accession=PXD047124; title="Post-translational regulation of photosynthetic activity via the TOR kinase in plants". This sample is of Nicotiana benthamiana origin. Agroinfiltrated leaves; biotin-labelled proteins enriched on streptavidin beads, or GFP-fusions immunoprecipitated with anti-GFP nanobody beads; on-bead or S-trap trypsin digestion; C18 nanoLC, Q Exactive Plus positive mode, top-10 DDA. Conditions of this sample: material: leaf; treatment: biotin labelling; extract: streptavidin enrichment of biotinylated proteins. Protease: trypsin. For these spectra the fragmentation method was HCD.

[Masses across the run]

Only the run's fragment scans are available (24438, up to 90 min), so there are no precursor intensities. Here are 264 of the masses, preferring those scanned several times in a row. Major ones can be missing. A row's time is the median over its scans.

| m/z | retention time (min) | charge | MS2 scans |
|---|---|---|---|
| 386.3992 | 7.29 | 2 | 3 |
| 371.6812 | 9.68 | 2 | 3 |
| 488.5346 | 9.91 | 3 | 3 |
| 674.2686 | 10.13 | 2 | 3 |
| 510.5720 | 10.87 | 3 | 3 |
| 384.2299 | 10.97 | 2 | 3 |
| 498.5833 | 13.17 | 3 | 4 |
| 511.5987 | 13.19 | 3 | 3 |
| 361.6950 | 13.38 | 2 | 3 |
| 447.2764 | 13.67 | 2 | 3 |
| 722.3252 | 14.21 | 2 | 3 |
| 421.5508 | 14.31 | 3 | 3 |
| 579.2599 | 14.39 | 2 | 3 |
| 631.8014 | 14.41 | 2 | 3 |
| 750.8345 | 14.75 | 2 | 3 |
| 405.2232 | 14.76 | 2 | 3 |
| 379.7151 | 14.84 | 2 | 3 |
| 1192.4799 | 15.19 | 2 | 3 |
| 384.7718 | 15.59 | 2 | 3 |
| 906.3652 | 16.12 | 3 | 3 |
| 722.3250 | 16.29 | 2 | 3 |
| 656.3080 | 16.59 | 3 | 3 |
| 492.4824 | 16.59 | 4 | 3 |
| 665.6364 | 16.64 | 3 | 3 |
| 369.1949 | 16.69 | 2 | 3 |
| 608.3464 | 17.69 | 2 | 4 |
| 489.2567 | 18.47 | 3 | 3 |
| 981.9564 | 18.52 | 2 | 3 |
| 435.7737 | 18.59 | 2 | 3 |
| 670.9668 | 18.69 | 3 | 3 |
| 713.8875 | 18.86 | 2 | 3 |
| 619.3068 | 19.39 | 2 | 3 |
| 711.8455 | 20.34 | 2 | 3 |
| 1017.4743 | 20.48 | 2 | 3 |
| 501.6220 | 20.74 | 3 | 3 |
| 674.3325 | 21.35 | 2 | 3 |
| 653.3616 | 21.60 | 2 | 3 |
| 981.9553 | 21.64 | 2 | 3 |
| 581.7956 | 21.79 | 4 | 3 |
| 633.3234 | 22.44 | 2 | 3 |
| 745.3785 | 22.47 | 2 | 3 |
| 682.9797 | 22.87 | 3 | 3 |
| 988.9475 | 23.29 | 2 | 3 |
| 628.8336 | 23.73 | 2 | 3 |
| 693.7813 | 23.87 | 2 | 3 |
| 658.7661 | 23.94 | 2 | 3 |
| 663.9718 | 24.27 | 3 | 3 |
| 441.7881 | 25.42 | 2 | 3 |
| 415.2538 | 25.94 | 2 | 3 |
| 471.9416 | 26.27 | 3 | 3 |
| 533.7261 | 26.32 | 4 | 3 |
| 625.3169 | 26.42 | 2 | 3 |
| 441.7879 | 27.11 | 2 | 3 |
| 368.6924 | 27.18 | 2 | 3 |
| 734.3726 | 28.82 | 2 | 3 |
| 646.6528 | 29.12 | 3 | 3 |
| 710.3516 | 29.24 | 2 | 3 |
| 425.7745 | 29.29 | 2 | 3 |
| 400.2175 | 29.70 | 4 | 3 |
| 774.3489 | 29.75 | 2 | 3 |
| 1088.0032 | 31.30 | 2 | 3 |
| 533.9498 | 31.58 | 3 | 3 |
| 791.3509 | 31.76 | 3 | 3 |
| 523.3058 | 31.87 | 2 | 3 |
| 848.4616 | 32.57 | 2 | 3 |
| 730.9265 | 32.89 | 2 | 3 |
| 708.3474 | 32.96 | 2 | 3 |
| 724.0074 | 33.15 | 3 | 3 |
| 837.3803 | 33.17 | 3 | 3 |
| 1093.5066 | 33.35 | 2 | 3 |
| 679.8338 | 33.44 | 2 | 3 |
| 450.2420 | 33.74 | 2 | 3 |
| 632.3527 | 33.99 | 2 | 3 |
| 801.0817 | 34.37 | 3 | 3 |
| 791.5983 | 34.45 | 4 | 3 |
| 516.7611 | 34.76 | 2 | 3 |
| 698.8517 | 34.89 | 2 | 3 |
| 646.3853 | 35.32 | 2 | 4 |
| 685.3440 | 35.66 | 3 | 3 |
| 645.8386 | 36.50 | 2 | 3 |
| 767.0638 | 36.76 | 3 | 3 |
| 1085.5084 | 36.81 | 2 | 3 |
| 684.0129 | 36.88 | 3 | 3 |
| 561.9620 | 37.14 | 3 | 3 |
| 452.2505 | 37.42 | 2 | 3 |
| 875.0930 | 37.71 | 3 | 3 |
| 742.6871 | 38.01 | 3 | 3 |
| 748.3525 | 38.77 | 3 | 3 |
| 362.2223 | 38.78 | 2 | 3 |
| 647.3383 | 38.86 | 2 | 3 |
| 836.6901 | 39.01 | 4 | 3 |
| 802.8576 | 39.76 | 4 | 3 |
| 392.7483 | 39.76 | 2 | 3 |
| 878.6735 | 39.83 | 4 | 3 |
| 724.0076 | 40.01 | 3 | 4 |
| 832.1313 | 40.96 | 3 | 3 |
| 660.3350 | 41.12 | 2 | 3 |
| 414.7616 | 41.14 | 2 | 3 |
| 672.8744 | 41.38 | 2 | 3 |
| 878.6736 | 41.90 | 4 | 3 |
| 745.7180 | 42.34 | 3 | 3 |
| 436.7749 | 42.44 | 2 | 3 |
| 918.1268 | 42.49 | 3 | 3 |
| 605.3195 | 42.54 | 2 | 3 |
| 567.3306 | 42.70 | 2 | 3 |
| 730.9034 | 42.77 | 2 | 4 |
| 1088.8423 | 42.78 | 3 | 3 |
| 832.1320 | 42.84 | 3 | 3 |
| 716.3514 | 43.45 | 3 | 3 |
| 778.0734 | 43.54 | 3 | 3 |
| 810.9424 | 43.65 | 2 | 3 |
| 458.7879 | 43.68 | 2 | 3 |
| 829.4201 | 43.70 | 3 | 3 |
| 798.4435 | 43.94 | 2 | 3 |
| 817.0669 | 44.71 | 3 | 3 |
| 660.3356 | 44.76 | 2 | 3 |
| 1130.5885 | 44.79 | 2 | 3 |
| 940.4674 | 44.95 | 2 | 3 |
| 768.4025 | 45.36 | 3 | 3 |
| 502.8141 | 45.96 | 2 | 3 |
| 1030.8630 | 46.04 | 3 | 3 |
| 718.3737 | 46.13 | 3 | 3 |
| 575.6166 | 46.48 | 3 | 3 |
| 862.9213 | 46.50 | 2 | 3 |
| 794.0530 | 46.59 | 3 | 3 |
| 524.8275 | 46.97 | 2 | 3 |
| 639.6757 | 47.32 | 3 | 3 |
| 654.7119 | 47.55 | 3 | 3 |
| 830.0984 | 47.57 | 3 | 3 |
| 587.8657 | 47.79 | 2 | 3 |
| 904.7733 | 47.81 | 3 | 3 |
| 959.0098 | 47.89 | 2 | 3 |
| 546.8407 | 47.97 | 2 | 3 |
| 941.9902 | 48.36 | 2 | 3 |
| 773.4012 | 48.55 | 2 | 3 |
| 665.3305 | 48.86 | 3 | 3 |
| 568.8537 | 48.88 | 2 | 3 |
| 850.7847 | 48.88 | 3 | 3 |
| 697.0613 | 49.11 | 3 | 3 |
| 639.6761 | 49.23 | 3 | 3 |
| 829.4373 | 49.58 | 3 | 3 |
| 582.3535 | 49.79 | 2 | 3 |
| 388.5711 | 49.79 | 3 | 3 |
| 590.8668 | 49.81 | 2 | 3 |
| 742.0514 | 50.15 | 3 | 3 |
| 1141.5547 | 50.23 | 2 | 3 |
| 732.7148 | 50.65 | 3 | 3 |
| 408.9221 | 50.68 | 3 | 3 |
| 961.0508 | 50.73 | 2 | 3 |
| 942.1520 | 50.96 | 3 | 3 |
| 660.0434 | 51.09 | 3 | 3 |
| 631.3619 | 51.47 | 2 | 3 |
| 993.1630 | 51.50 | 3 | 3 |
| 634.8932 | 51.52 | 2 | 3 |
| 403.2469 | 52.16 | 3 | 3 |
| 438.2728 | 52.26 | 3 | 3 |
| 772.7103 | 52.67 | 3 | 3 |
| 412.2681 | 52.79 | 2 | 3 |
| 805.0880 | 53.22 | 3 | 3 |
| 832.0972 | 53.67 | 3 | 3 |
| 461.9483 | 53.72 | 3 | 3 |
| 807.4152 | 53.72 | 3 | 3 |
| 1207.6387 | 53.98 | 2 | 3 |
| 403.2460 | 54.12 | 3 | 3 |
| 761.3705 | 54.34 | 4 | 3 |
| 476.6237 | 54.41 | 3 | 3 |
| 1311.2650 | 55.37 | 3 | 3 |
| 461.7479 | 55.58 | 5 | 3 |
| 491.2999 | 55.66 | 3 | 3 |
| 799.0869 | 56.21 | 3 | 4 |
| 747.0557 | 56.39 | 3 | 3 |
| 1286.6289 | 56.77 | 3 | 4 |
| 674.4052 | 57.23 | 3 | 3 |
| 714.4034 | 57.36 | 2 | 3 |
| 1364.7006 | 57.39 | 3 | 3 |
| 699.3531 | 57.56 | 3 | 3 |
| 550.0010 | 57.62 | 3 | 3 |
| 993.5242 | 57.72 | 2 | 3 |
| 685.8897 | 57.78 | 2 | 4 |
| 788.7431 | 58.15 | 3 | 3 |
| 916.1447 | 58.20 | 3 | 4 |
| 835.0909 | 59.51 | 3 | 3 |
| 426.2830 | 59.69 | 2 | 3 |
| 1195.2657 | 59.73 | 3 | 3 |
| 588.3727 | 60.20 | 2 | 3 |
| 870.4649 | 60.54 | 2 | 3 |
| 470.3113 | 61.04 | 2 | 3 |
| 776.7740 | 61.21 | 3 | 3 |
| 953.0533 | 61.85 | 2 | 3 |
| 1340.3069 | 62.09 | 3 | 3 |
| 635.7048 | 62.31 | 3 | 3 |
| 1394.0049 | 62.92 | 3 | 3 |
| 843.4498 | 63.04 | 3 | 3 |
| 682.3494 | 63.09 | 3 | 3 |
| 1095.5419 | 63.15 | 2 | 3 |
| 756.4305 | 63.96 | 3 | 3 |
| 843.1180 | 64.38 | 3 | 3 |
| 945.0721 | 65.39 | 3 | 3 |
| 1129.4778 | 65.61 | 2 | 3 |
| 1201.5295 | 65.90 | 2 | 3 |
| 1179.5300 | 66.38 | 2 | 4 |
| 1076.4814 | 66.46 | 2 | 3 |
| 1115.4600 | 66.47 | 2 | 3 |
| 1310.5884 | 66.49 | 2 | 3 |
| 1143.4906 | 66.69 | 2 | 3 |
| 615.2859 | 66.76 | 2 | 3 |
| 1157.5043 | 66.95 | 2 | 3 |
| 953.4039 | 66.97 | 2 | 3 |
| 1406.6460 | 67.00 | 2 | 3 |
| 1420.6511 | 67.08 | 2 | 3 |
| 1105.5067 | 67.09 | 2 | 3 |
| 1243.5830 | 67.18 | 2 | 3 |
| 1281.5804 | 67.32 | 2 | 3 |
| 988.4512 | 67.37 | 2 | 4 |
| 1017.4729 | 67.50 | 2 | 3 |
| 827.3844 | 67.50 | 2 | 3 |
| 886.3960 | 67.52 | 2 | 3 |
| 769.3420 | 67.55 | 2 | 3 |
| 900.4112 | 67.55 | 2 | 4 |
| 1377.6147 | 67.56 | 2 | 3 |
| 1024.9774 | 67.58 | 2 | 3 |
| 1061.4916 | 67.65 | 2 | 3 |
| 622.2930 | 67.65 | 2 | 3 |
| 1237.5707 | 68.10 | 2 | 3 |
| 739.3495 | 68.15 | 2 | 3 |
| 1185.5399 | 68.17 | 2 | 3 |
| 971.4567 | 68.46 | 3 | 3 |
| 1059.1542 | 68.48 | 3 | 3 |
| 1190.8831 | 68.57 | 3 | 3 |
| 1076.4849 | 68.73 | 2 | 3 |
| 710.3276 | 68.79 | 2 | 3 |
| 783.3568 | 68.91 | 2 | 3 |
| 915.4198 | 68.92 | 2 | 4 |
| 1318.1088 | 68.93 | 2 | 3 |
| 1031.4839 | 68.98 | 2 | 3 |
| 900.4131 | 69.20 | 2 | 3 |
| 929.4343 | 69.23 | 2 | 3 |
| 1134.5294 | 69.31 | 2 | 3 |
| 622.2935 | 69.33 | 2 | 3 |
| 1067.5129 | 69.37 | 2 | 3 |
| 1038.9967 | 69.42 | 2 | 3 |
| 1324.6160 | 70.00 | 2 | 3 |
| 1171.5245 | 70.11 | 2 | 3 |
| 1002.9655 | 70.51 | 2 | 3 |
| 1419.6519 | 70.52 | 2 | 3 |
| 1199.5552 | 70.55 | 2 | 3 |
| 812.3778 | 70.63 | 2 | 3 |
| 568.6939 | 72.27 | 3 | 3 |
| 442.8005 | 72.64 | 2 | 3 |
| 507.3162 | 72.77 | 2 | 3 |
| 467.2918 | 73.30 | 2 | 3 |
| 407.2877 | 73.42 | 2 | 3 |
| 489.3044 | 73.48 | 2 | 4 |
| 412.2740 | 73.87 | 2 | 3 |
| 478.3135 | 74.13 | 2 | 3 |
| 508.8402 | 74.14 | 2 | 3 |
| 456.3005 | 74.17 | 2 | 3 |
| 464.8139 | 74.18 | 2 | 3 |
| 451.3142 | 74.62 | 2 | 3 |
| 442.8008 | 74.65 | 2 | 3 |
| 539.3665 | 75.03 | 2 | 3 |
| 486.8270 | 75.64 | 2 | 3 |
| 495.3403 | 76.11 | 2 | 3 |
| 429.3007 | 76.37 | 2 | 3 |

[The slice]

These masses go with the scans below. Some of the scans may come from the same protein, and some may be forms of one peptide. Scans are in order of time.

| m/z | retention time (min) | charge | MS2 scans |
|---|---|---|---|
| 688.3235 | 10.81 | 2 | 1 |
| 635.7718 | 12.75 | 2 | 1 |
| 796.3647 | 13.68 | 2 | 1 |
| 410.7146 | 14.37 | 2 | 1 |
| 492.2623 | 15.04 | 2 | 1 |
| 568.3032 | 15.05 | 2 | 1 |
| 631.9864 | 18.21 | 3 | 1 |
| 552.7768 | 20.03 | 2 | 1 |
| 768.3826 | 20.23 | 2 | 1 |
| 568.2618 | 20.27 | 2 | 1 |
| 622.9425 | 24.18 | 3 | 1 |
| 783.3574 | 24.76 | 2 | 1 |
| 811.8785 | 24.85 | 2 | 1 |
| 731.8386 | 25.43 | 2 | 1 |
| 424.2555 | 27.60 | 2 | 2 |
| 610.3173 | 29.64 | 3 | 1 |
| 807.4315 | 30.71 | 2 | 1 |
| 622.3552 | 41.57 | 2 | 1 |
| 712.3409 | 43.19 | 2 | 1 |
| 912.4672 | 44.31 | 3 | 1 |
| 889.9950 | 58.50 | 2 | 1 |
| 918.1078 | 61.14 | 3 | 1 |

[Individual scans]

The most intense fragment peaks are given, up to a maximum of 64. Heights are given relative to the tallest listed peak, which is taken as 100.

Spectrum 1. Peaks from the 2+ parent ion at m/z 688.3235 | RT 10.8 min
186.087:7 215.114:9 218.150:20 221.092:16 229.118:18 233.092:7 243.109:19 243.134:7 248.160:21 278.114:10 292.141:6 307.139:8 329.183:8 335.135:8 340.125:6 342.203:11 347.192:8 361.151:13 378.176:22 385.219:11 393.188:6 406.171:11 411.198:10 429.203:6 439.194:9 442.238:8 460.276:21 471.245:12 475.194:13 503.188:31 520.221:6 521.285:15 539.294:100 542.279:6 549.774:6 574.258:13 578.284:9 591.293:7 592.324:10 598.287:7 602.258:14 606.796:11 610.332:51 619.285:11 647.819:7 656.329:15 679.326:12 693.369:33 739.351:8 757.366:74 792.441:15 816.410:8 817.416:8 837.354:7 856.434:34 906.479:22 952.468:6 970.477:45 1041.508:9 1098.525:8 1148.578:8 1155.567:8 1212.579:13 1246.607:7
Interpreted peaks: y2 +TK (248.160), y3 +H (385.219), y4 +G (442.238), y5 +P (539.294), y6 +A (610.332), y7 +M[+15.9949] (757.366), y8 +V (856.434), y9 +N (970.477), y10 +A (1041.508), y11 +G (1098.525), y11²⁺ (549.774), y12 +G (1155.567), y12²⁺ (578.284), y13 +G (1212.579), y13²⁺ (606.796), b2 +YG (221.092), b3 +G (278.114), b4 +G (335.135), b5 +A (406.171), b6 +N (520.221), b7 +V (619.285), b9 +M[+15.9949]A (837.354), y5-H2O (521.285), y6-H2O (592.324), y7-CH4SO (693.369), y7-H2O (739.351), y8-CH4SO (792.441), y9-CH4SO (906.479), y9-H2O (952.468), y13-CH4SO (1148.578), y13-NH3²⁺ (598.287), b6-NH3 (503.188), b7-NH3 (602.258), a4 (307.139), a5 (378.176), a7 (591.293), precursor-CH4SO²⁺ (656.329), precursor-H2O²⁺ (679.326), int(AN) (186.087), int(GAN) (243.109), int(PGH) (292.141), int(NVM[+15.9949]) (361.151), int(PGHT) (393.188)
Match: YGGGANVM[+15.9949]APGHTK 0.99

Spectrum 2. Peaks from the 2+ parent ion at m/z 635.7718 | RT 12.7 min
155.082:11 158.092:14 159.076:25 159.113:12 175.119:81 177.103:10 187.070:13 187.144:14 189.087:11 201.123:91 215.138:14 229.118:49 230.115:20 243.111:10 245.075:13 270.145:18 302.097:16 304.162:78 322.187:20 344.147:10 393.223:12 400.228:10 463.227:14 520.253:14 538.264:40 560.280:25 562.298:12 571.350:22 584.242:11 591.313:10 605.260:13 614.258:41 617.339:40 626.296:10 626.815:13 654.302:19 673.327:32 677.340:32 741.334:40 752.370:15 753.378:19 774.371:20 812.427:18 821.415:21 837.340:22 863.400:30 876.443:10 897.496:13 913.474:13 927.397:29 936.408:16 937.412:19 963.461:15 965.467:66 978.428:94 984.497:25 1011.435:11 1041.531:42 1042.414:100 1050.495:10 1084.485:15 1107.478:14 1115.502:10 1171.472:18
Interpreted peaks: y1 +R (175.119), y2 +F (322.187), y3 +A (393.223), y5 +NM[+15.9949] (654.302), y6 +S (741.334), y8 +GE (927.397), y9 +D (1042.414), y10 +E (1171.472), b2 +VE (229.118), b3 +D (344.147), y1-NH3 (158.092), y6-CH4SO (677.340), y8-CH4SO (863.400), y9-CH4SO (978.428), a2 (201.123), int(EDG) (302.097)
Match: VEDGESNM[+15.9949]AFR 0.99

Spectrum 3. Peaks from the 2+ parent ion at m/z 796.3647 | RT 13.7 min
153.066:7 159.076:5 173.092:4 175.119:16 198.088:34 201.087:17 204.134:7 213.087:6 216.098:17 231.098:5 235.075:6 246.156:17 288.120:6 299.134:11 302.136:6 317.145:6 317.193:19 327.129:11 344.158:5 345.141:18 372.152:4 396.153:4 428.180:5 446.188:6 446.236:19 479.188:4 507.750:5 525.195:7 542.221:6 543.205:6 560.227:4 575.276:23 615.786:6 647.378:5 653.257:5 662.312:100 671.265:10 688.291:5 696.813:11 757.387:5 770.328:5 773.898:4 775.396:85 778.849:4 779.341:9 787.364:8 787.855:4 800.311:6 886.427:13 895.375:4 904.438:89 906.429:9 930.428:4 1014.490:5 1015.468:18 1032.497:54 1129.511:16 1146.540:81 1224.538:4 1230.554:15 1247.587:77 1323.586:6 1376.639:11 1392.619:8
Interpreted peaks: none
Match: no confident match

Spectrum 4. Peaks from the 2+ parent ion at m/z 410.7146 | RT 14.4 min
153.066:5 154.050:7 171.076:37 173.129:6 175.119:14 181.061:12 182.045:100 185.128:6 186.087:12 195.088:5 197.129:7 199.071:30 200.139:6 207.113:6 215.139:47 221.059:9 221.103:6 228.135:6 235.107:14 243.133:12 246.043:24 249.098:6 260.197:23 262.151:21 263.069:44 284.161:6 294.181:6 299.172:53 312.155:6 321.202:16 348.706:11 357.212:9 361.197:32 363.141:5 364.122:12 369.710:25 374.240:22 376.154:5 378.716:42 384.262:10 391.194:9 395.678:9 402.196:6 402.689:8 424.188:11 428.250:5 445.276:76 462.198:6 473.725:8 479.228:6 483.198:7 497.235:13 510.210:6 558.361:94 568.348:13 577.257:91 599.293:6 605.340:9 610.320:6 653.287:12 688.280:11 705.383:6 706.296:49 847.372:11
Interpreted peaks: y2 +LK (260.197), y3 +N (374.240), y4 +A (445.276), y5 +L (558.361), b2 +DM[+15.9949] (263.069), b3 +L (376.154), y3-NH3 (357.212), y4-NH3 (428.250), b2-CH4SO (199.071), b3-CH4SO (312.155), b5-CH4SO (497.235), b6-CH4SO (610.320), precursor-CH4SO²⁺ (378.716), int(LAN) (299.172)
Match: DM[+15.9949]LANLK 0.99

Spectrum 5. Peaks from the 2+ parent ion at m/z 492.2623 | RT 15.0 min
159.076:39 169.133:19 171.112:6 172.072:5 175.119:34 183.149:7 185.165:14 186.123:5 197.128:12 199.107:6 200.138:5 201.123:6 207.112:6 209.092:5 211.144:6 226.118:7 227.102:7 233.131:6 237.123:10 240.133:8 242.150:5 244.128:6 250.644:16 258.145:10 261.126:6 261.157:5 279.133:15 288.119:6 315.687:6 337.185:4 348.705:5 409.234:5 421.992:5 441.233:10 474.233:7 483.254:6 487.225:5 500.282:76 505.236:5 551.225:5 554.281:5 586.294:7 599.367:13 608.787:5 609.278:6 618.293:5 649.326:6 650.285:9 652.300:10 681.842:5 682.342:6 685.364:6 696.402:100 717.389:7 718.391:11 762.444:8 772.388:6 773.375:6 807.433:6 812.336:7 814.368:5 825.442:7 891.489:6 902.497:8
Interpreted peaks: y1 +R (175.119), y4 +PLD (500.282), y4²⁺ (250.644), y6 +PV (696.402), y6²⁺ (348.705), y7 +E (825.442), b2 +SA (159.076), b3 +E (288.119), y7-H2O (807.433), precursor-H2O²⁺ (483.254), int(PV-CO) (169.133), int(PL-CO) (183.149), int(PV) (197.128), int(EP-CO) (199.107), int(EP-H2O) (209.092), int(PL) (211.144), int(EP) (227.102)
Match: SAEPVPLDR 0.95

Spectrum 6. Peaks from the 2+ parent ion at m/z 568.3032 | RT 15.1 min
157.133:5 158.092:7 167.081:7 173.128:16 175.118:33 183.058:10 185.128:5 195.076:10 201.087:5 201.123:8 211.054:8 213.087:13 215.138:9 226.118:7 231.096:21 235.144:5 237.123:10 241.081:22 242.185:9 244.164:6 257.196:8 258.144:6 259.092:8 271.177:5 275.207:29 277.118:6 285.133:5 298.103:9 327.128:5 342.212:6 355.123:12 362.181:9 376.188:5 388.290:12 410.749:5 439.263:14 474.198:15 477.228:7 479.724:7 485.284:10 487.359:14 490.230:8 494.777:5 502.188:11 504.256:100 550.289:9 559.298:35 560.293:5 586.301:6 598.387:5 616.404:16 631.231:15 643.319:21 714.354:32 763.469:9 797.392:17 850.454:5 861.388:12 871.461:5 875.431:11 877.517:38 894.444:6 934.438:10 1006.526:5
Interpreted peaks: y2 +KK (275.207), y3 +I (388.290), y4 +V (487.359), y5 +E (616.404), y6 +F (763.469), y7²⁺ +G (410.749), y8 +G (877.517), y8²⁺ (439.263), b2 +EE (259.092), b8 (861.388), y2-H2O (257.196), y5-H2O (598.387), y9-H2O²⁺ (494.777), b2-H2O (241.081), b3-H2O (298.103), b4-H2O (355.123), b5-H2O (502.188), b6-H2O (631.231), a2 (231.096), precursor-H2O²⁺ (559.298), int(FEV) (376.188)
Match: EEGGFEVIKK 0.99

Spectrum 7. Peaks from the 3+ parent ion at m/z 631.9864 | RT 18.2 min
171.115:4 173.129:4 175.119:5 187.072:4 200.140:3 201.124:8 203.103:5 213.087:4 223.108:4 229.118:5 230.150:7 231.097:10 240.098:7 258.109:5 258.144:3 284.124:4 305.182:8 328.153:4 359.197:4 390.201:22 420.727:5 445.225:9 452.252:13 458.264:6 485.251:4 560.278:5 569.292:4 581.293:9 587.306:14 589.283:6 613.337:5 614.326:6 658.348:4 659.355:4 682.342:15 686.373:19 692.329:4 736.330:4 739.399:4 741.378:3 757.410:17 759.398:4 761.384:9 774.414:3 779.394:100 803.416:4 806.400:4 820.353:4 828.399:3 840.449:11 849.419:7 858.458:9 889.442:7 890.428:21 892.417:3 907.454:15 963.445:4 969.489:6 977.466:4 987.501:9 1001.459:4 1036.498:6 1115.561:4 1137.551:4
Interpreted peaks: y3 +SAK (305.182), y4 +F (452.252), y5 +E (581.293), y6 +T (682.342), y7 +P (779.394), y7²⁺ (390.201), y8 +Q (907.454), y9 +E (1036.498), y10 +T (1137.551), b2 +TK (230.150), b3 +E (359.197), b4 +V (458.264), b5 +E (587.306), b6 +V (686.373), b7 +A (757.410), b8 +T (858.458), b9 +E (987.501), b10 +Q (1115.561), y2-H2O (200.140), y2-NH3 (201.124), y7-H2O (761.384), y8-H2O (889.442), y8-NH3 (890.428), y8-H2O²⁺ (445.225), b5-H2O (569.292), b7-H2O (739.399), b8-H2O (840.449), b8-H2O²⁺ (420.727), b9-H2O (969.489), b9-H2O²⁺ (485.251), int(TE-CO) (203.103), int(TE-H2O) (213.087), int(EV) (229.118), int(TE) (231.097), int(EQ-H2O) (240.098), int(EQ) (258.109), int(KE) (258.144), int(PTE) (328.153)
Match: TKEVEVATEQPTEFSAK 0.99

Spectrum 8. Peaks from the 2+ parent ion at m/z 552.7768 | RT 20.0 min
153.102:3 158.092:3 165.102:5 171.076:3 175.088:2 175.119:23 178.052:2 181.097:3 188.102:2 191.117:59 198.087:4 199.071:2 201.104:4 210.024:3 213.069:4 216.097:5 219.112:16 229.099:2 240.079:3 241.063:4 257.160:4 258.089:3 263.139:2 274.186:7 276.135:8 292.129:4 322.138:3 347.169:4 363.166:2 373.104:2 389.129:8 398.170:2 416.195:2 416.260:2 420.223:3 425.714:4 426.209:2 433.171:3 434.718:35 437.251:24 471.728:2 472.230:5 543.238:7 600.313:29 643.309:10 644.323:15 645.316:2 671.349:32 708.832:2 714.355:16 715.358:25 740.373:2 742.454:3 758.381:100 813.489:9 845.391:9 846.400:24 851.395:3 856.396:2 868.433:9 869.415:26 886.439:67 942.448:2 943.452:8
Interpreted peaks: y1 +R (175.119), y2 +V (274.186), y3 +Y (437.251), y4 +Y (600.313), y5 +A (671.349), y6 +S (758.381), y7 +Q (886.439), b2 +AF (219.112), b3 +Q (347.169), y1-NH3 (158.092), y2-NH3 (257.160), y3-NH3 (420.223), y6-H2O (740.373), y7-H2O (868.433), y7-NH3 (869.415), y7-H2O²⁺ (434.718), b2-H2O (201.104), b4-H2O (416.195), a2 (191.117), int(QS-CO) (188.102), int(QS-H2O) (198.087), int(QS) (216.097), int(YV) (263.139), int(FQ) (276.135), int(SAY) (322.138), int(FQS) (363.166), int(AYY) (398.170)
Match: AFQSAYYVR 0.99
Probably mixed in: C[+57.0215]PMAGTFYR (2+), giving b2 (258.089), b3 (389.129), y6 (714.355), y7 (845.391), y8 (942.448)

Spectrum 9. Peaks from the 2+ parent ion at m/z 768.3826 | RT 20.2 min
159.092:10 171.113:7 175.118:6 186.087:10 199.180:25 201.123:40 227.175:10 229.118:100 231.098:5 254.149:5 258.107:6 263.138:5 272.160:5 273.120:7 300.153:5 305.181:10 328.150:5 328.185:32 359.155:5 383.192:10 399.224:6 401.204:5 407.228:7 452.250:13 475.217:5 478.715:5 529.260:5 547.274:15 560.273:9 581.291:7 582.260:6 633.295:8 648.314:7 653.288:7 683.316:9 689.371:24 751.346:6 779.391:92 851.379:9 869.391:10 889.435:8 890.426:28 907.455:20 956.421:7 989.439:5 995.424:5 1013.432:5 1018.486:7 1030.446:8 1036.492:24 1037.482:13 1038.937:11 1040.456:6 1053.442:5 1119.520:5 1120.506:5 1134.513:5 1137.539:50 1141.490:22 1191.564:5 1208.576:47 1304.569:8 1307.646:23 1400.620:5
Compared with scan 7, this peptide measures about 358.19 Da lighter. Recurring here: that scan's y3, y4, y5, y7, y8, y9 and y10. Shifted by that mass: that scan's b5 to 229.118 (b2 here), b6 to 328.185 (b3 here), b7 to 399.224 (b4 here).
Interpreted peaks: y3 +SAK (305.181), y4 +F (452.250), y5 +E (581.291), y7 +PT (779.391), y8 +Q (907.455), y9 +E (1036.492), y10 +T (1137.539), y11 +A (1208.576), y12 +V (1307.646), b2 +VE (229.118), b3 +V (328.185), b4 +A (399.224), y8-H2O (889.435), y8-NH3 (890.426), y9-H2O (1018.486), y10-H2O (1119.520), y10-NH3 (1120.506), y10-H2O²⁺ (560.273), a2 (201.123), int(VA) (171.113), int(TE) (231.098), int(VAT-H2O) (254.149), int(EQ) (258.107), int(VAT) (272.160), int(EVA) (300.153), int(PTE) (328.150), int(TEQ) (359.155), int(EVAT) (401.204), int(PTEF) (475.217)
Match: VEVATEQPTEFSAK 0.99

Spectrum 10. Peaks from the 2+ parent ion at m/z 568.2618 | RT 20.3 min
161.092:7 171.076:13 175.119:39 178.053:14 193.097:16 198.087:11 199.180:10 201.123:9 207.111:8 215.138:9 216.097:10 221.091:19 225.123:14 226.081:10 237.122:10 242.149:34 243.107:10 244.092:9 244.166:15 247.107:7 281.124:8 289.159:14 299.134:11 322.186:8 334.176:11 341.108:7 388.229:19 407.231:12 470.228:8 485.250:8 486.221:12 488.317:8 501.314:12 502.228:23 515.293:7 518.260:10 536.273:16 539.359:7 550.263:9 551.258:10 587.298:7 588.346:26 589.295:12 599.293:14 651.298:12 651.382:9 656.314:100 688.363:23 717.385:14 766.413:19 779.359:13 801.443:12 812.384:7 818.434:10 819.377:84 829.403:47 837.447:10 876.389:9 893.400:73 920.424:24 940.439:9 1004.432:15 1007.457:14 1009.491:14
Interpreted peaks: y1 +R (175.119), y2 +F (322.186), y3 +Y (485.250), y4 +N (599.293), y5 +G (656.314), y6 +Y (819.377), y7 +T (920.424), y8 +S (1007.457), b3 +AGS (216.097), b3-H2O (198.087), b4-H2O (299.134)
Match: AGSTYGNYFR 0.99

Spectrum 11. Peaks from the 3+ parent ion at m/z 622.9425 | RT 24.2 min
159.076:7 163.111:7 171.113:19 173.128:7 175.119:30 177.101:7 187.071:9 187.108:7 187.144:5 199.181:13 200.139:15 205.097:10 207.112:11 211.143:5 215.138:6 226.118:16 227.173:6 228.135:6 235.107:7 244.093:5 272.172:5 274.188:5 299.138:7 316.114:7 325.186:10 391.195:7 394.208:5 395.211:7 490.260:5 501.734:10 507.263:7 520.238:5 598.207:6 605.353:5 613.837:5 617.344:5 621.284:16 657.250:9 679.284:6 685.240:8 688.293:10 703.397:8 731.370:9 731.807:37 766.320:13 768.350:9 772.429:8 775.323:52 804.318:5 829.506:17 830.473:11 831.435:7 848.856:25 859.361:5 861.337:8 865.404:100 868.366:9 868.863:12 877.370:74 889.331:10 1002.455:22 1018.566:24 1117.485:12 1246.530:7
Interpreted peaks: y1 +R (175.119), y3 +TD (391.195), y4 +E (520.238), y6 +FT (768.350), y7 +P (865.404), y8 +H (1002.455), y8²⁺ (501.734), y9 +D (1117.485), y11²⁺ +EE (688.293), y12²⁺ +S (731.807), y13²⁺ +S (775.323), y14²⁺ +F (848.856), y15²⁺ +G (877.370), b2 +IG (171.113), b6 (621.284), b11 (1246.530), y11-H2O²⁺ (679.284), y13-H2O²⁺ (766.320), y15-H2O²⁺ (868.366), y15-NH3²⁺ (868.863), int(GF-CO) (177.101), int(GF) (205.097), int(FS-CO) (207.112), int(FS) (235.107)
Match: IGFSSEEDHPFTETDR 0.99

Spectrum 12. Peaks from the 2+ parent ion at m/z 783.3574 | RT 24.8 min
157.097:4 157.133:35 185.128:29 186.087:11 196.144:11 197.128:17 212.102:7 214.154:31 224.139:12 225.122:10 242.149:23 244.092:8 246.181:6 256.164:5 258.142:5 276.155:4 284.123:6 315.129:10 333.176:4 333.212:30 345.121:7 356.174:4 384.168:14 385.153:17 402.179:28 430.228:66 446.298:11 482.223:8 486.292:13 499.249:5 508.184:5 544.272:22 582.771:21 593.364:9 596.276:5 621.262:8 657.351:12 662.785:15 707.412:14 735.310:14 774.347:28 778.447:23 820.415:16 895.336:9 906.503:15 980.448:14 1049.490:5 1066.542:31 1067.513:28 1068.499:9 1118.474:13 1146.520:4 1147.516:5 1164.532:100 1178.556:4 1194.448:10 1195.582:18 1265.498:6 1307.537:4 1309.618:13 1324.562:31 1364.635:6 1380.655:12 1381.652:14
Interpreted peaks: y2 +EK (276.155), y3 +G (333.176), y4 +P (430.228), y5 +N (544.272), y6 +L (657.351), y7 +Y (820.415), y8 +C[+57.0215] (980.448), y10 +PS (1164.532), y10²⁺ (582.771), y11 +C[+57.0215] (1324.562), y11²⁺ (662.785), b2 +QL (242.149), b3 +C[+57.0215] (402.179), y2-H2O (258.142), y10-H2O (1146.520), y11-NH3 (1307.537), b2-H2O (224.139), b2-NH3 (225.122), b3-H2O (384.168), b3-NH3 (385.153), b9-H2O (1118.474), a2 (214.154), precursor-H2O²⁺ (774.347), int(NP) (212.102), int(PGE) (284.123), int(C[+57.0215]PS) (345.121), int(PSC[+57.0215]Y) (508.184), int(PSC[+57.0215]YLN) (735.310), y10-H2O iso1 (1147.516)
Match: QLC[+57.0215]PSC[+57.0215]YLNPGEK 0.99

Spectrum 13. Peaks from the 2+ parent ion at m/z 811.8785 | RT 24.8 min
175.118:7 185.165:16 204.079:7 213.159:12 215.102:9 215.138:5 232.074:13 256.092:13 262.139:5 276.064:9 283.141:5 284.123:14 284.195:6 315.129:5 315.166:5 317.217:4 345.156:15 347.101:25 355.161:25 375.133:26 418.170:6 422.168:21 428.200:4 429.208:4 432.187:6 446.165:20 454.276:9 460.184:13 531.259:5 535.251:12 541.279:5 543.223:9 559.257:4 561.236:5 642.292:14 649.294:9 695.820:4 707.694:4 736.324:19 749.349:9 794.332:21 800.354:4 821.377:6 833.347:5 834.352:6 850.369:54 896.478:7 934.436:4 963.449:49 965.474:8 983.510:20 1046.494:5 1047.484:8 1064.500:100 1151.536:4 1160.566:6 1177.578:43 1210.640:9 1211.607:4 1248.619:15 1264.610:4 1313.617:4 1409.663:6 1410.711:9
Interpreted peaks: y2 +DK (262.139), y3 +C[+57.0215] (422.168), y4 +L (535.251), y5 +N (649.294), y6 +S (736.324), y7 +N (850.369), y8 +I (963.449), y9 +T (1064.500), y10 +L (1177.578), y11 +A (1248.619), b2 +VD (215.102), b3 +C[+57.0215] (375.133), b4 +A (446.165), b5 +L (559.257), y7-NH3 (833.347), y9-H2O (1046.494), y10-NH3 (1160.566), y12-H2O²⁺ (695.820), b6-H2O (642.292), a4 (418.170), a5 (531.259), int(C[+57.0215]A-CO) (204.079), int(LT) (215.138), int(C[+57.0215]A) (232.074), int(DC[+57.0215]) (276.064), int(INS) (315.166), int(C[+57.0215]AL) (345.156), int(DC[+57.0215]A) (347.101), int(INSN) (429.208), int(DC[+57.0215]AL) (460.184), y7-NH3 iso1 (834.352)
Match: VDC[+57.0215]ALTINSNLC[+57.0215]DK 0.99

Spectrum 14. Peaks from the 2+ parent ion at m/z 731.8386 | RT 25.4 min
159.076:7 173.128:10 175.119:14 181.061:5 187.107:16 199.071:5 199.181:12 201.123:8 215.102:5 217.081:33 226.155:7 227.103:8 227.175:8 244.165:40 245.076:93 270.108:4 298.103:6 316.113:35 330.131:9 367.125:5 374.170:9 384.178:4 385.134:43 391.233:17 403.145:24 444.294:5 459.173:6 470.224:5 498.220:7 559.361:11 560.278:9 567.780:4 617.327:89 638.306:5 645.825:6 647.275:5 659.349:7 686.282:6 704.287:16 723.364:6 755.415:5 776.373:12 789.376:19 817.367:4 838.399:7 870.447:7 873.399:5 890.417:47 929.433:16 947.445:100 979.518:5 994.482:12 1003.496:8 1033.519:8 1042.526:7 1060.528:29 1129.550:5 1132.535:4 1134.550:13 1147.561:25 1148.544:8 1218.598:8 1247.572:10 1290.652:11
Interpreted peaks: y2 +PK (244.165), y3 +F (391.233), y5 +PE (617.327), y7 +GD (789.376), y8 +T (890.417), y9 +G (947.445), y10 +L (1060.528), y11 +S (1147.561), y12 +A (1218.598), b2 +DE (245.076), b3 +A (316.113), b4 +S (403.145), y2-H2O (226.155), y8-NH3 (873.399), y9-H2O (929.433), y10-H2O (1042.526), y11-H2O (1129.550), b3-H2O (298.103), b4-H2O (385.134), b5-H2O (498.220), a2 (217.081), int(AS) (159.076), int(SL-CO) (173.128), int(SL) (201.123), int(PE) (227.103), int(GDP) (270.108), int(PEF) (374.170)
Match: DEASLGTGDPEFPK 0.99

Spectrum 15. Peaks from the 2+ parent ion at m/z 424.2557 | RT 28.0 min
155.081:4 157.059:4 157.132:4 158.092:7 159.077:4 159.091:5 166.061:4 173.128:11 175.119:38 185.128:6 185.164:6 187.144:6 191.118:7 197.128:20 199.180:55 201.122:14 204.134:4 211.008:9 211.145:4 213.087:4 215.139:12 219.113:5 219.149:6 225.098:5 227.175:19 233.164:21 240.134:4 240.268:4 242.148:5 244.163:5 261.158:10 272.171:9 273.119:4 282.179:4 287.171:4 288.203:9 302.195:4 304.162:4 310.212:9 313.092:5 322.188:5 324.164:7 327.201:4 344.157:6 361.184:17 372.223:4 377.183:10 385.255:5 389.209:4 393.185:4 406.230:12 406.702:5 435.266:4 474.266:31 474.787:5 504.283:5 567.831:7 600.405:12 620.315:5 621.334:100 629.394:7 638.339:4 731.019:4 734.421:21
Interpreted peaks: y1 +R (175.119), y3 +AD (361.184), y4 +I (474.266), y5 +F (621.334), y6 +L (734.421), b2 +LL (227.175), y1-NH3 (158.092), y2-NH3 (273.119), y3-NH3 (344.157), a2 (199.180), int(IA-CO) (157.132), int(IA) (185.128), int(LF-CO) (233.164), int(LF) (261.158)
Match: LLFIADR 0.75; LIFLADR 0.05; LLFLADR 0.05

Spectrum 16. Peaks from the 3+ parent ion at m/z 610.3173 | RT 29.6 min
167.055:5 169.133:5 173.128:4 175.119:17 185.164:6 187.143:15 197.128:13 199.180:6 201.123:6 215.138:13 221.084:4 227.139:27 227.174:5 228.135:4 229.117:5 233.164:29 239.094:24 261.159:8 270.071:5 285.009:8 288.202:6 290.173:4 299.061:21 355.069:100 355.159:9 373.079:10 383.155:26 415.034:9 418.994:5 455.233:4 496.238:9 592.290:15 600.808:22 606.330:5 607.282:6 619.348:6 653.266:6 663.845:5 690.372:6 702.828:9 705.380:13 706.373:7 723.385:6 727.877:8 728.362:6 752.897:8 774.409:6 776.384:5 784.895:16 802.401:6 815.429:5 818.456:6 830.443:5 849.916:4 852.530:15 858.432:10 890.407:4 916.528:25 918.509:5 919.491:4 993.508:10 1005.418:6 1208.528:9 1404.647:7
Interpreted peaks: y1 +R (175.119), y8 (916.528), y11²⁺ +ASH (606.330), y12²⁺ +D (663.845), y14²⁺ +GA (727.877), y15²⁺ +N (784.895), y16²⁺ +F (858.432), b2 +LF (261.159), y8-CH4SO (852.530), y15-CH4SO²⁺ (752.897), y15-NH3²⁺ (776.384), y16-NH3²⁺ (849.916), a2 (233.164)
Match: LFNGADASHPGIILM[+15.9949]TR 0.90

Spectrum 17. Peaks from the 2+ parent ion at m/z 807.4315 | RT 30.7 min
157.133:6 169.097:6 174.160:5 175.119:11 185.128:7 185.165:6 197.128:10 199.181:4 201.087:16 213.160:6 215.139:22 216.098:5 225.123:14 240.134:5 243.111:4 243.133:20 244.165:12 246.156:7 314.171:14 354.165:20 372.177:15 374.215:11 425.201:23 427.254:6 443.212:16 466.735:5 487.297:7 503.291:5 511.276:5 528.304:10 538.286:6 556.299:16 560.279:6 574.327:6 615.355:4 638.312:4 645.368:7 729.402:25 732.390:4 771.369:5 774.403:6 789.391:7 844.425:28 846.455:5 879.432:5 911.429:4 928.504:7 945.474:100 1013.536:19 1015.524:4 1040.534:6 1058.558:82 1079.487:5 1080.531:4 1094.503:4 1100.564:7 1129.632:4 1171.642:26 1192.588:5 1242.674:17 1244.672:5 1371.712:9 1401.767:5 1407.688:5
Interpreted peaks: y1 +R (175.119), y2 +A (246.156), y3 +Q (374.215), y4 +I (487.297), y5 +Q (615.355), y6 +N (729.402), y7 +D (844.425), y8 +T (945.474), y9 +I (1058.558), y10 +L (1171.642), y11 +A (1242.674), y12 +E (1371.712), b2 +EL (243.133), b3 +E (372.177), b4 +A (443.212), b5 +L (556.299), y9-H2O (1040.534), b2-H2O (225.123), b3-H2O (354.165), b4-H2O (425.201), b5-H2O (538.286), a2 (215.139), a5 (528.304), int(AL-CO) (157.133), int(AL) (185.128), int(EA) (201.087), int(NQ) (243.111), int(LEA) (314.171), int(LEAL) (427.254)
Match: ELEALITDNQIQAR 0.99

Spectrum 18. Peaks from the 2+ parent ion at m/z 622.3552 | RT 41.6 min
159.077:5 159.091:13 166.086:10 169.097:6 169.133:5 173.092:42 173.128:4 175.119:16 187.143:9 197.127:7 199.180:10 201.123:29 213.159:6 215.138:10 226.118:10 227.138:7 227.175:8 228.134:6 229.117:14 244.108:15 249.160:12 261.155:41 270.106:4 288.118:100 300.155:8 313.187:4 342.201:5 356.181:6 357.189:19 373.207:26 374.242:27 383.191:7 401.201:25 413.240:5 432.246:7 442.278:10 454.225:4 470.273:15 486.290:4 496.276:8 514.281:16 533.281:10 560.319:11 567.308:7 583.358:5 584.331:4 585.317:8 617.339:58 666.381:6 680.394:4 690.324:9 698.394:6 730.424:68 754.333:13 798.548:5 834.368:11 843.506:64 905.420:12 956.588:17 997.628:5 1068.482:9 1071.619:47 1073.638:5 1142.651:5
Interpreted peaks: y2 +NK (261.155), y3 +I (374.242), y4 +W (560.319), y5 +G (617.339), y6 +L (730.424), y7 +L (843.506), y8 +I (956.588), y9 +D (1071.619), y10 +A (1142.651), b2 +TA (173.092), b3 +D (288.118), b4 +I (401.201), b5 +L (514.281), b3-H2O (270.106), b4-H2O (383.191), b5-H2O (496.276), b7-H2O (666.381), a4 (373.207), a5 (486.290), int(IL-CO) (199.180), int(DI-CO) (201.123), int(IL) (227.175), int(IN) (228.134), int(DI) (229.117), int(GW) (244.108), int(ADI) (300.155), int(DIL) (342.201), int(LGW) (357.189), int(ADIL) (413.240), int(LLGW) (470.273), W immonium (159.091)
Match: TADILLGWINK 0.99

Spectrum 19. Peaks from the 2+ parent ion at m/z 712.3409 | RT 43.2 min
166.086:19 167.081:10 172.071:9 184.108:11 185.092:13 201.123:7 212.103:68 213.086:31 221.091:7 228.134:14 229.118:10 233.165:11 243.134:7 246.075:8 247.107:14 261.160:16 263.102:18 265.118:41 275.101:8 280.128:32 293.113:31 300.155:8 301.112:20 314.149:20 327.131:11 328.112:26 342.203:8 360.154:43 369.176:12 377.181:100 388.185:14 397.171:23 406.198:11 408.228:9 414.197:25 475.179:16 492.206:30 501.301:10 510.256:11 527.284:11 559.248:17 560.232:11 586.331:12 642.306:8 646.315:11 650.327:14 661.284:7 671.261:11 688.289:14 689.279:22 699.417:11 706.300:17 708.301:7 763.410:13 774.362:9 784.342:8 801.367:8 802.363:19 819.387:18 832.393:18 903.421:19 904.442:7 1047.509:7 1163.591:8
Interpreted peaks: y1 +F (166.086), y2 +N (280.128), y3 +P (377.181), y4 +D (492.206), y8 (904.442), b2 +EY (293.113), b3 +L (406.198), b6 +NGE (706.300), b7 +L (819.387), b9 +ID (1047.509), y2-NH3 (263.102), y3-NH3 (360.154), y4-NH3 (475.179), b2-H2O (275.101), b3-H2O (388.185), b5-H2O (559.248), b5-NH3 (560.232), b6-H2O (688.289), b6-NH3 (689.279), b7-H2O (801.367), b7-NH3 (802.363), a2 (265.118), int(NG) (172.071), int(PN-CO) (184.108), int(DP-CO) (185.092), int(ID-CO) (201.123), int(PN) (212.103), int(DP) (213.086), int(LN) (228.134), int(ID) (229.118), int(EL) (243.134), int(GEL) (300.155), int(NGE) (301.112), int(DPN) (327.131), int(LID) (342.203), int(LNGE) (414.197)
Match: EYLNGELIDPNF 0.99

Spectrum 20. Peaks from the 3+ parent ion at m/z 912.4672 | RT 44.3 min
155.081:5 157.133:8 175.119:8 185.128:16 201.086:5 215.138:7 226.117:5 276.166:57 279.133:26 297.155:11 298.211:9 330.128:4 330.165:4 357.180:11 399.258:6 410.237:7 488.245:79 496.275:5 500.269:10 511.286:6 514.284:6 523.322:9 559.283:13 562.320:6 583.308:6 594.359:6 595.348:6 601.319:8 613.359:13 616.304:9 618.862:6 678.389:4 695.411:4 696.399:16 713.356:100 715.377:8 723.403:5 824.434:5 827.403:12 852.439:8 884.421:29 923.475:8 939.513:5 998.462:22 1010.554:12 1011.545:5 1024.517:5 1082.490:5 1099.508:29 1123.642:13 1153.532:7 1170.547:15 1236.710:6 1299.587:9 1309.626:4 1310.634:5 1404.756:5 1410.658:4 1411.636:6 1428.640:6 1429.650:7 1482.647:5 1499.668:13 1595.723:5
Interpreted peaks: y1 +R (175.119), y2 +T (276.166), y4 +PD (488.245), y5 +A (559.283), y6 +G (616.304), y7 +P (713.356), y7²⁺ (357.180), y8 +N (827.403), y9 +G (884.421), y10 +N (998.462), y11 +T (1099.508), y12 +A (1170.547), y13 +E (1299.587), y14 +E (1428.640), y15 +A (1499.668), b2 +LA (185.128), b3 +L (298.211), b4 +T (399.258), b5 +D (514.284), b6 +V (613.359), b10 (1010.554), b11 +L (1123.642), b12 +L (1236.710), y11-NH3 (1082.490), y12-NH3 (1153.532), y15-NH3 (1482.647), y16-NH3 (1595.723), b5-H2O (496.275), b6-H2O (595.348), b7-H2O (696.399), a2 (157.133), int(PG) (155.081), int(AE) (201.086), int(LT) (215.138), int(PGA) (226.117), int(PAQ) (297.155), int(AEE) (330.128), int(LTD) (330.165), int(PAQL) (410.237), int(PAQLL) (523.322), int(PAQLLA) (594.359), y14 iso1 (1429.650)
Match: LALTDVTPAQLLAEEATNGNPGAPDTR 0.99

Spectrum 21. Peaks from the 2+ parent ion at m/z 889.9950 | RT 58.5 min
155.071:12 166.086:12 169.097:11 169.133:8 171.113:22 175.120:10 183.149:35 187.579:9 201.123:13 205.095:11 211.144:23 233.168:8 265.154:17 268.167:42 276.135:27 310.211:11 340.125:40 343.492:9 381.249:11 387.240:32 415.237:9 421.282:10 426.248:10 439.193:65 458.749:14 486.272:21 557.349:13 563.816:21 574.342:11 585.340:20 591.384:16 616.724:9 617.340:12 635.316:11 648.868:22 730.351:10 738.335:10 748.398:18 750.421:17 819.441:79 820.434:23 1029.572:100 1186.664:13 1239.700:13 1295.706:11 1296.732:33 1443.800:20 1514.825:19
Interpreted peaks: y1 +F (166.086), y2 +V (265.154), y7 (750.421), b3 +DSH (340.125), b4 +V (439.193), b6 +PV (635.316), b7 +L (748.398), b8 +A (819.441), b9²⁺ +P (458.749), b10 +L (1029.572), b11²⁺ +P (563.816), b12 +I (1239.700), b13 +G (1296.732), b13²⁺ (648.868), b14 +F (1443.800), b15 +A (1514.825), int(AP) (169.097), int(IG) (171.113), int(PL-CO) (183.149), int(GF) (205.095), int(PL) (211.144), int(PIG) (268.167), int(GFA) (276.135), int(PVL) (310.211), int(PVLA) (381.249), int(PIGF) (415.237), int(PLPI) (421.282), int(PIGFA) (486.272), int(PIGFAV) (585.340), int(PVLAPL) (591.384)
Match: DSHVPVLAPLPIGFAVF 0.99

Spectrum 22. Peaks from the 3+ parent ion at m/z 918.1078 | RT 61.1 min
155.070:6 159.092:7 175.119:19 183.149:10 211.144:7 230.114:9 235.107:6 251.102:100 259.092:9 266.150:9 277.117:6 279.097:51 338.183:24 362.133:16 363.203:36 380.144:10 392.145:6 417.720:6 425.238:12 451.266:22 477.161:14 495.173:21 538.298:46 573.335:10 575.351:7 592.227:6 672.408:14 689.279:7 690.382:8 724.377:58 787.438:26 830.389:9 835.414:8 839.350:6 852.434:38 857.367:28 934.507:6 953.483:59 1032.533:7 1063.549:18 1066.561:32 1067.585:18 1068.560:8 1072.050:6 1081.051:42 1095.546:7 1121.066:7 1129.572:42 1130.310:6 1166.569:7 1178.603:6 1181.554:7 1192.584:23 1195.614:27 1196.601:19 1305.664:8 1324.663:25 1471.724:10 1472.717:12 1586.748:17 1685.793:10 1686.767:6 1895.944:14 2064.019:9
Interpreted peaks: y1 +R (175.119), y2 +Y (338.183), y3 +L (451.266), y4 +S (538.298), y5 +W (724.377), y6 +Q (852.434), y7 +T (953.483), y8 +L (1066.561), y9 +E (1195.614), y10 +E (1324.663), y11 +F (1471.724), y12 +D (1586.748), y13 +V (1685.793), y15 +PL (1895.944), y17 +PA (2064.019), y17²⁺ (1032.533), y18²⁺ +P (1081.051), y19²⁺ +P (1129.572), b2 +DY (279.097), b3 +T (380.144), b4 +D (495.173), b5 +P (592.227), b6 +P (689.279), b8 +PA (857.367), b11 +PLV (1166.569), b15 (1686.767), y6-NH3 (835.414), y6-H2O²⁺ (417.720), y18-H2O²⁺ (1072.050), y19-NH3²⁺ (1121.066), b3-H2O (362.133), b4-H2O (477.161), b8-H2O (839.350), a2 (251.102), int(PL-CO) (183.149), int(PL) (211.144), int(TQ) (230.114), int(EE) (259.092), int(PPA) (266.150), int(FE) (277.117), int(PPPA) (363.203), int(DFE) (392.145), int(PLVD) (425.238), int(PPPAPL) (573.335), int(PPAPLV) (575.351), W immonium (159.092), y11 iso1 (1472.717)
Match: DYTDPPPAPLVDFEELTQWSLYR 0.99

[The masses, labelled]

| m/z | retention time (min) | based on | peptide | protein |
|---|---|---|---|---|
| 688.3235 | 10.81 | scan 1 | YGGGANVM[+15.9949]APGHTK | Aquaporin PIP2-4 (A0A1U7WNQ1) |
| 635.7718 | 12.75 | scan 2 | VEDGESNM[+15.9949]AFR | Sulfhydryl oxidase 2 isoform X1 (A0AC58SD82) |
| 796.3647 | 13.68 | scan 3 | unassigned | - |
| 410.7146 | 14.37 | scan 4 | DM[+15.9949]LANLK | Syntaxin-51-like isoform X1 (A0A1U7VJM8) |
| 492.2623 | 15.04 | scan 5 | SAEPVPLDR | Glycerol-3-phosphate 2-O-acyltransferase 4-like (A0A1U7YDB2) |
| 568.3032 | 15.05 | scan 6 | EEGGFEVIKK | Glutamine synthetase (A0A1S3XKM0) |
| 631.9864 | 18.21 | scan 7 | TKEVEVATEQPTEFSAK | Aquaporin PIP2-4 (A0A1U7WNQ1) |
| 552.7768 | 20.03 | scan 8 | AFQSAYYVR | Aquaporin PIP2-4 (A0A1U7WNQ1) |
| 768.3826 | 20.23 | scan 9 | VEVATEQPTEFSAK | Aquaporin PIP2-4 (A0A1U7WNQ1) |
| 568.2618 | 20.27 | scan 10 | AGSTYGNYFR | Chorismate synthase (A0A1U7WWY9) |
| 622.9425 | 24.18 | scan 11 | IGFSSEEDHPFTETDR | Epsin-3 isoform X1 (A0A1U7WH03) |
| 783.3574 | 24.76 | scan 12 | QLC[+57.0215]PSC[+57.0215]YLNPGEK | Sulfhydryl oxidase 2 isoform X1 (A0AC58SD82) |
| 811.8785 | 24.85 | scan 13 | VDC[+57.0215]ALTINSNLC[+57.0215]DK | Sulfhydryl oxidase 2 isoform X1 (A0AC58SD82) |
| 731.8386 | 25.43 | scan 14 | DEASLGTGDPEFPK | Sulfhydryl oxidase 2 isoform X1 (A0AC58SD82) |
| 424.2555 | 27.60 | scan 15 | LLFIADR (I or L uncertain) | COP9 signalosome complex subunit 1 (A0A1U7WYQ4) |
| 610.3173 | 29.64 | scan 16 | LFNGADASHPGIILM[+15.9949]TR | Sulfhydryl oxidase 2 isoform X1 (A0AC58SD82) |
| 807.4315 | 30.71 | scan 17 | ELEALITDNQIQAR | COP9 signalosome complex subunit 1 (A0A1U7WYQ4) |
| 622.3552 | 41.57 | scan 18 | TADILLGWINK | Sulfhydryl oxidase 2 isoform X1 (A0AC58SD82) |
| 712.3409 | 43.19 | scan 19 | EYLNGELIDPNF | Photosystem I reaction center subunit III (A0A1U7WUA1) |
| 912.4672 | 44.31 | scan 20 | LALTDVTPAQLLAEEATNGNPGAPDTR | Epsin-3 isoform X1 (A0A1U7WH03) |
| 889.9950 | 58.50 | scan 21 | DSHVPVLAPLPIGFAVF | Aquaporin PIP2-4 (A0A1U7WNQ1) |
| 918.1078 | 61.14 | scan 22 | DYTDPPPAPLVDFEELTQWSLYR | Aquaporin PIP2-4 (A0A1U7WNQ1) |

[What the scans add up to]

- Scans 1, 7, 8, 9, 21 and 22: 6 peptides of Aquaporin PIP2-4 (LOC104229290, A0A1U7WNQ1, Nicotiana sylvestris). These scans cover residues 2-41, 147-169 and 199-215 of its 287 residues.
- Scans 2, 12, 13, 14, 16 and 18: 6 peptides of Sulfhydryl oxidase 2 isoform X1 (LOC107805354, A0AC58SD82, Nicotiana tabacum). These scans cover residues 94-124, 163-173, 328-338, 392-405 and 412-424 of its 522 residues.
- Scans 11 and 20: 2 peptides of Epsin-3 isoform X1 (LOC104224062, A0A1U7WH03, Nicotiana sylvestris). These scans cover residues 40-66 and 298-313 of its 331 residues.
- Scans 15 and 17: 2 peptides of COP9 signalosome complex subunit 1 (LOC104231192, A0A1U7WYQ4, Nicotiana sylvestris). These scans cover residues 52-58 and 371-384 of its 440 residues.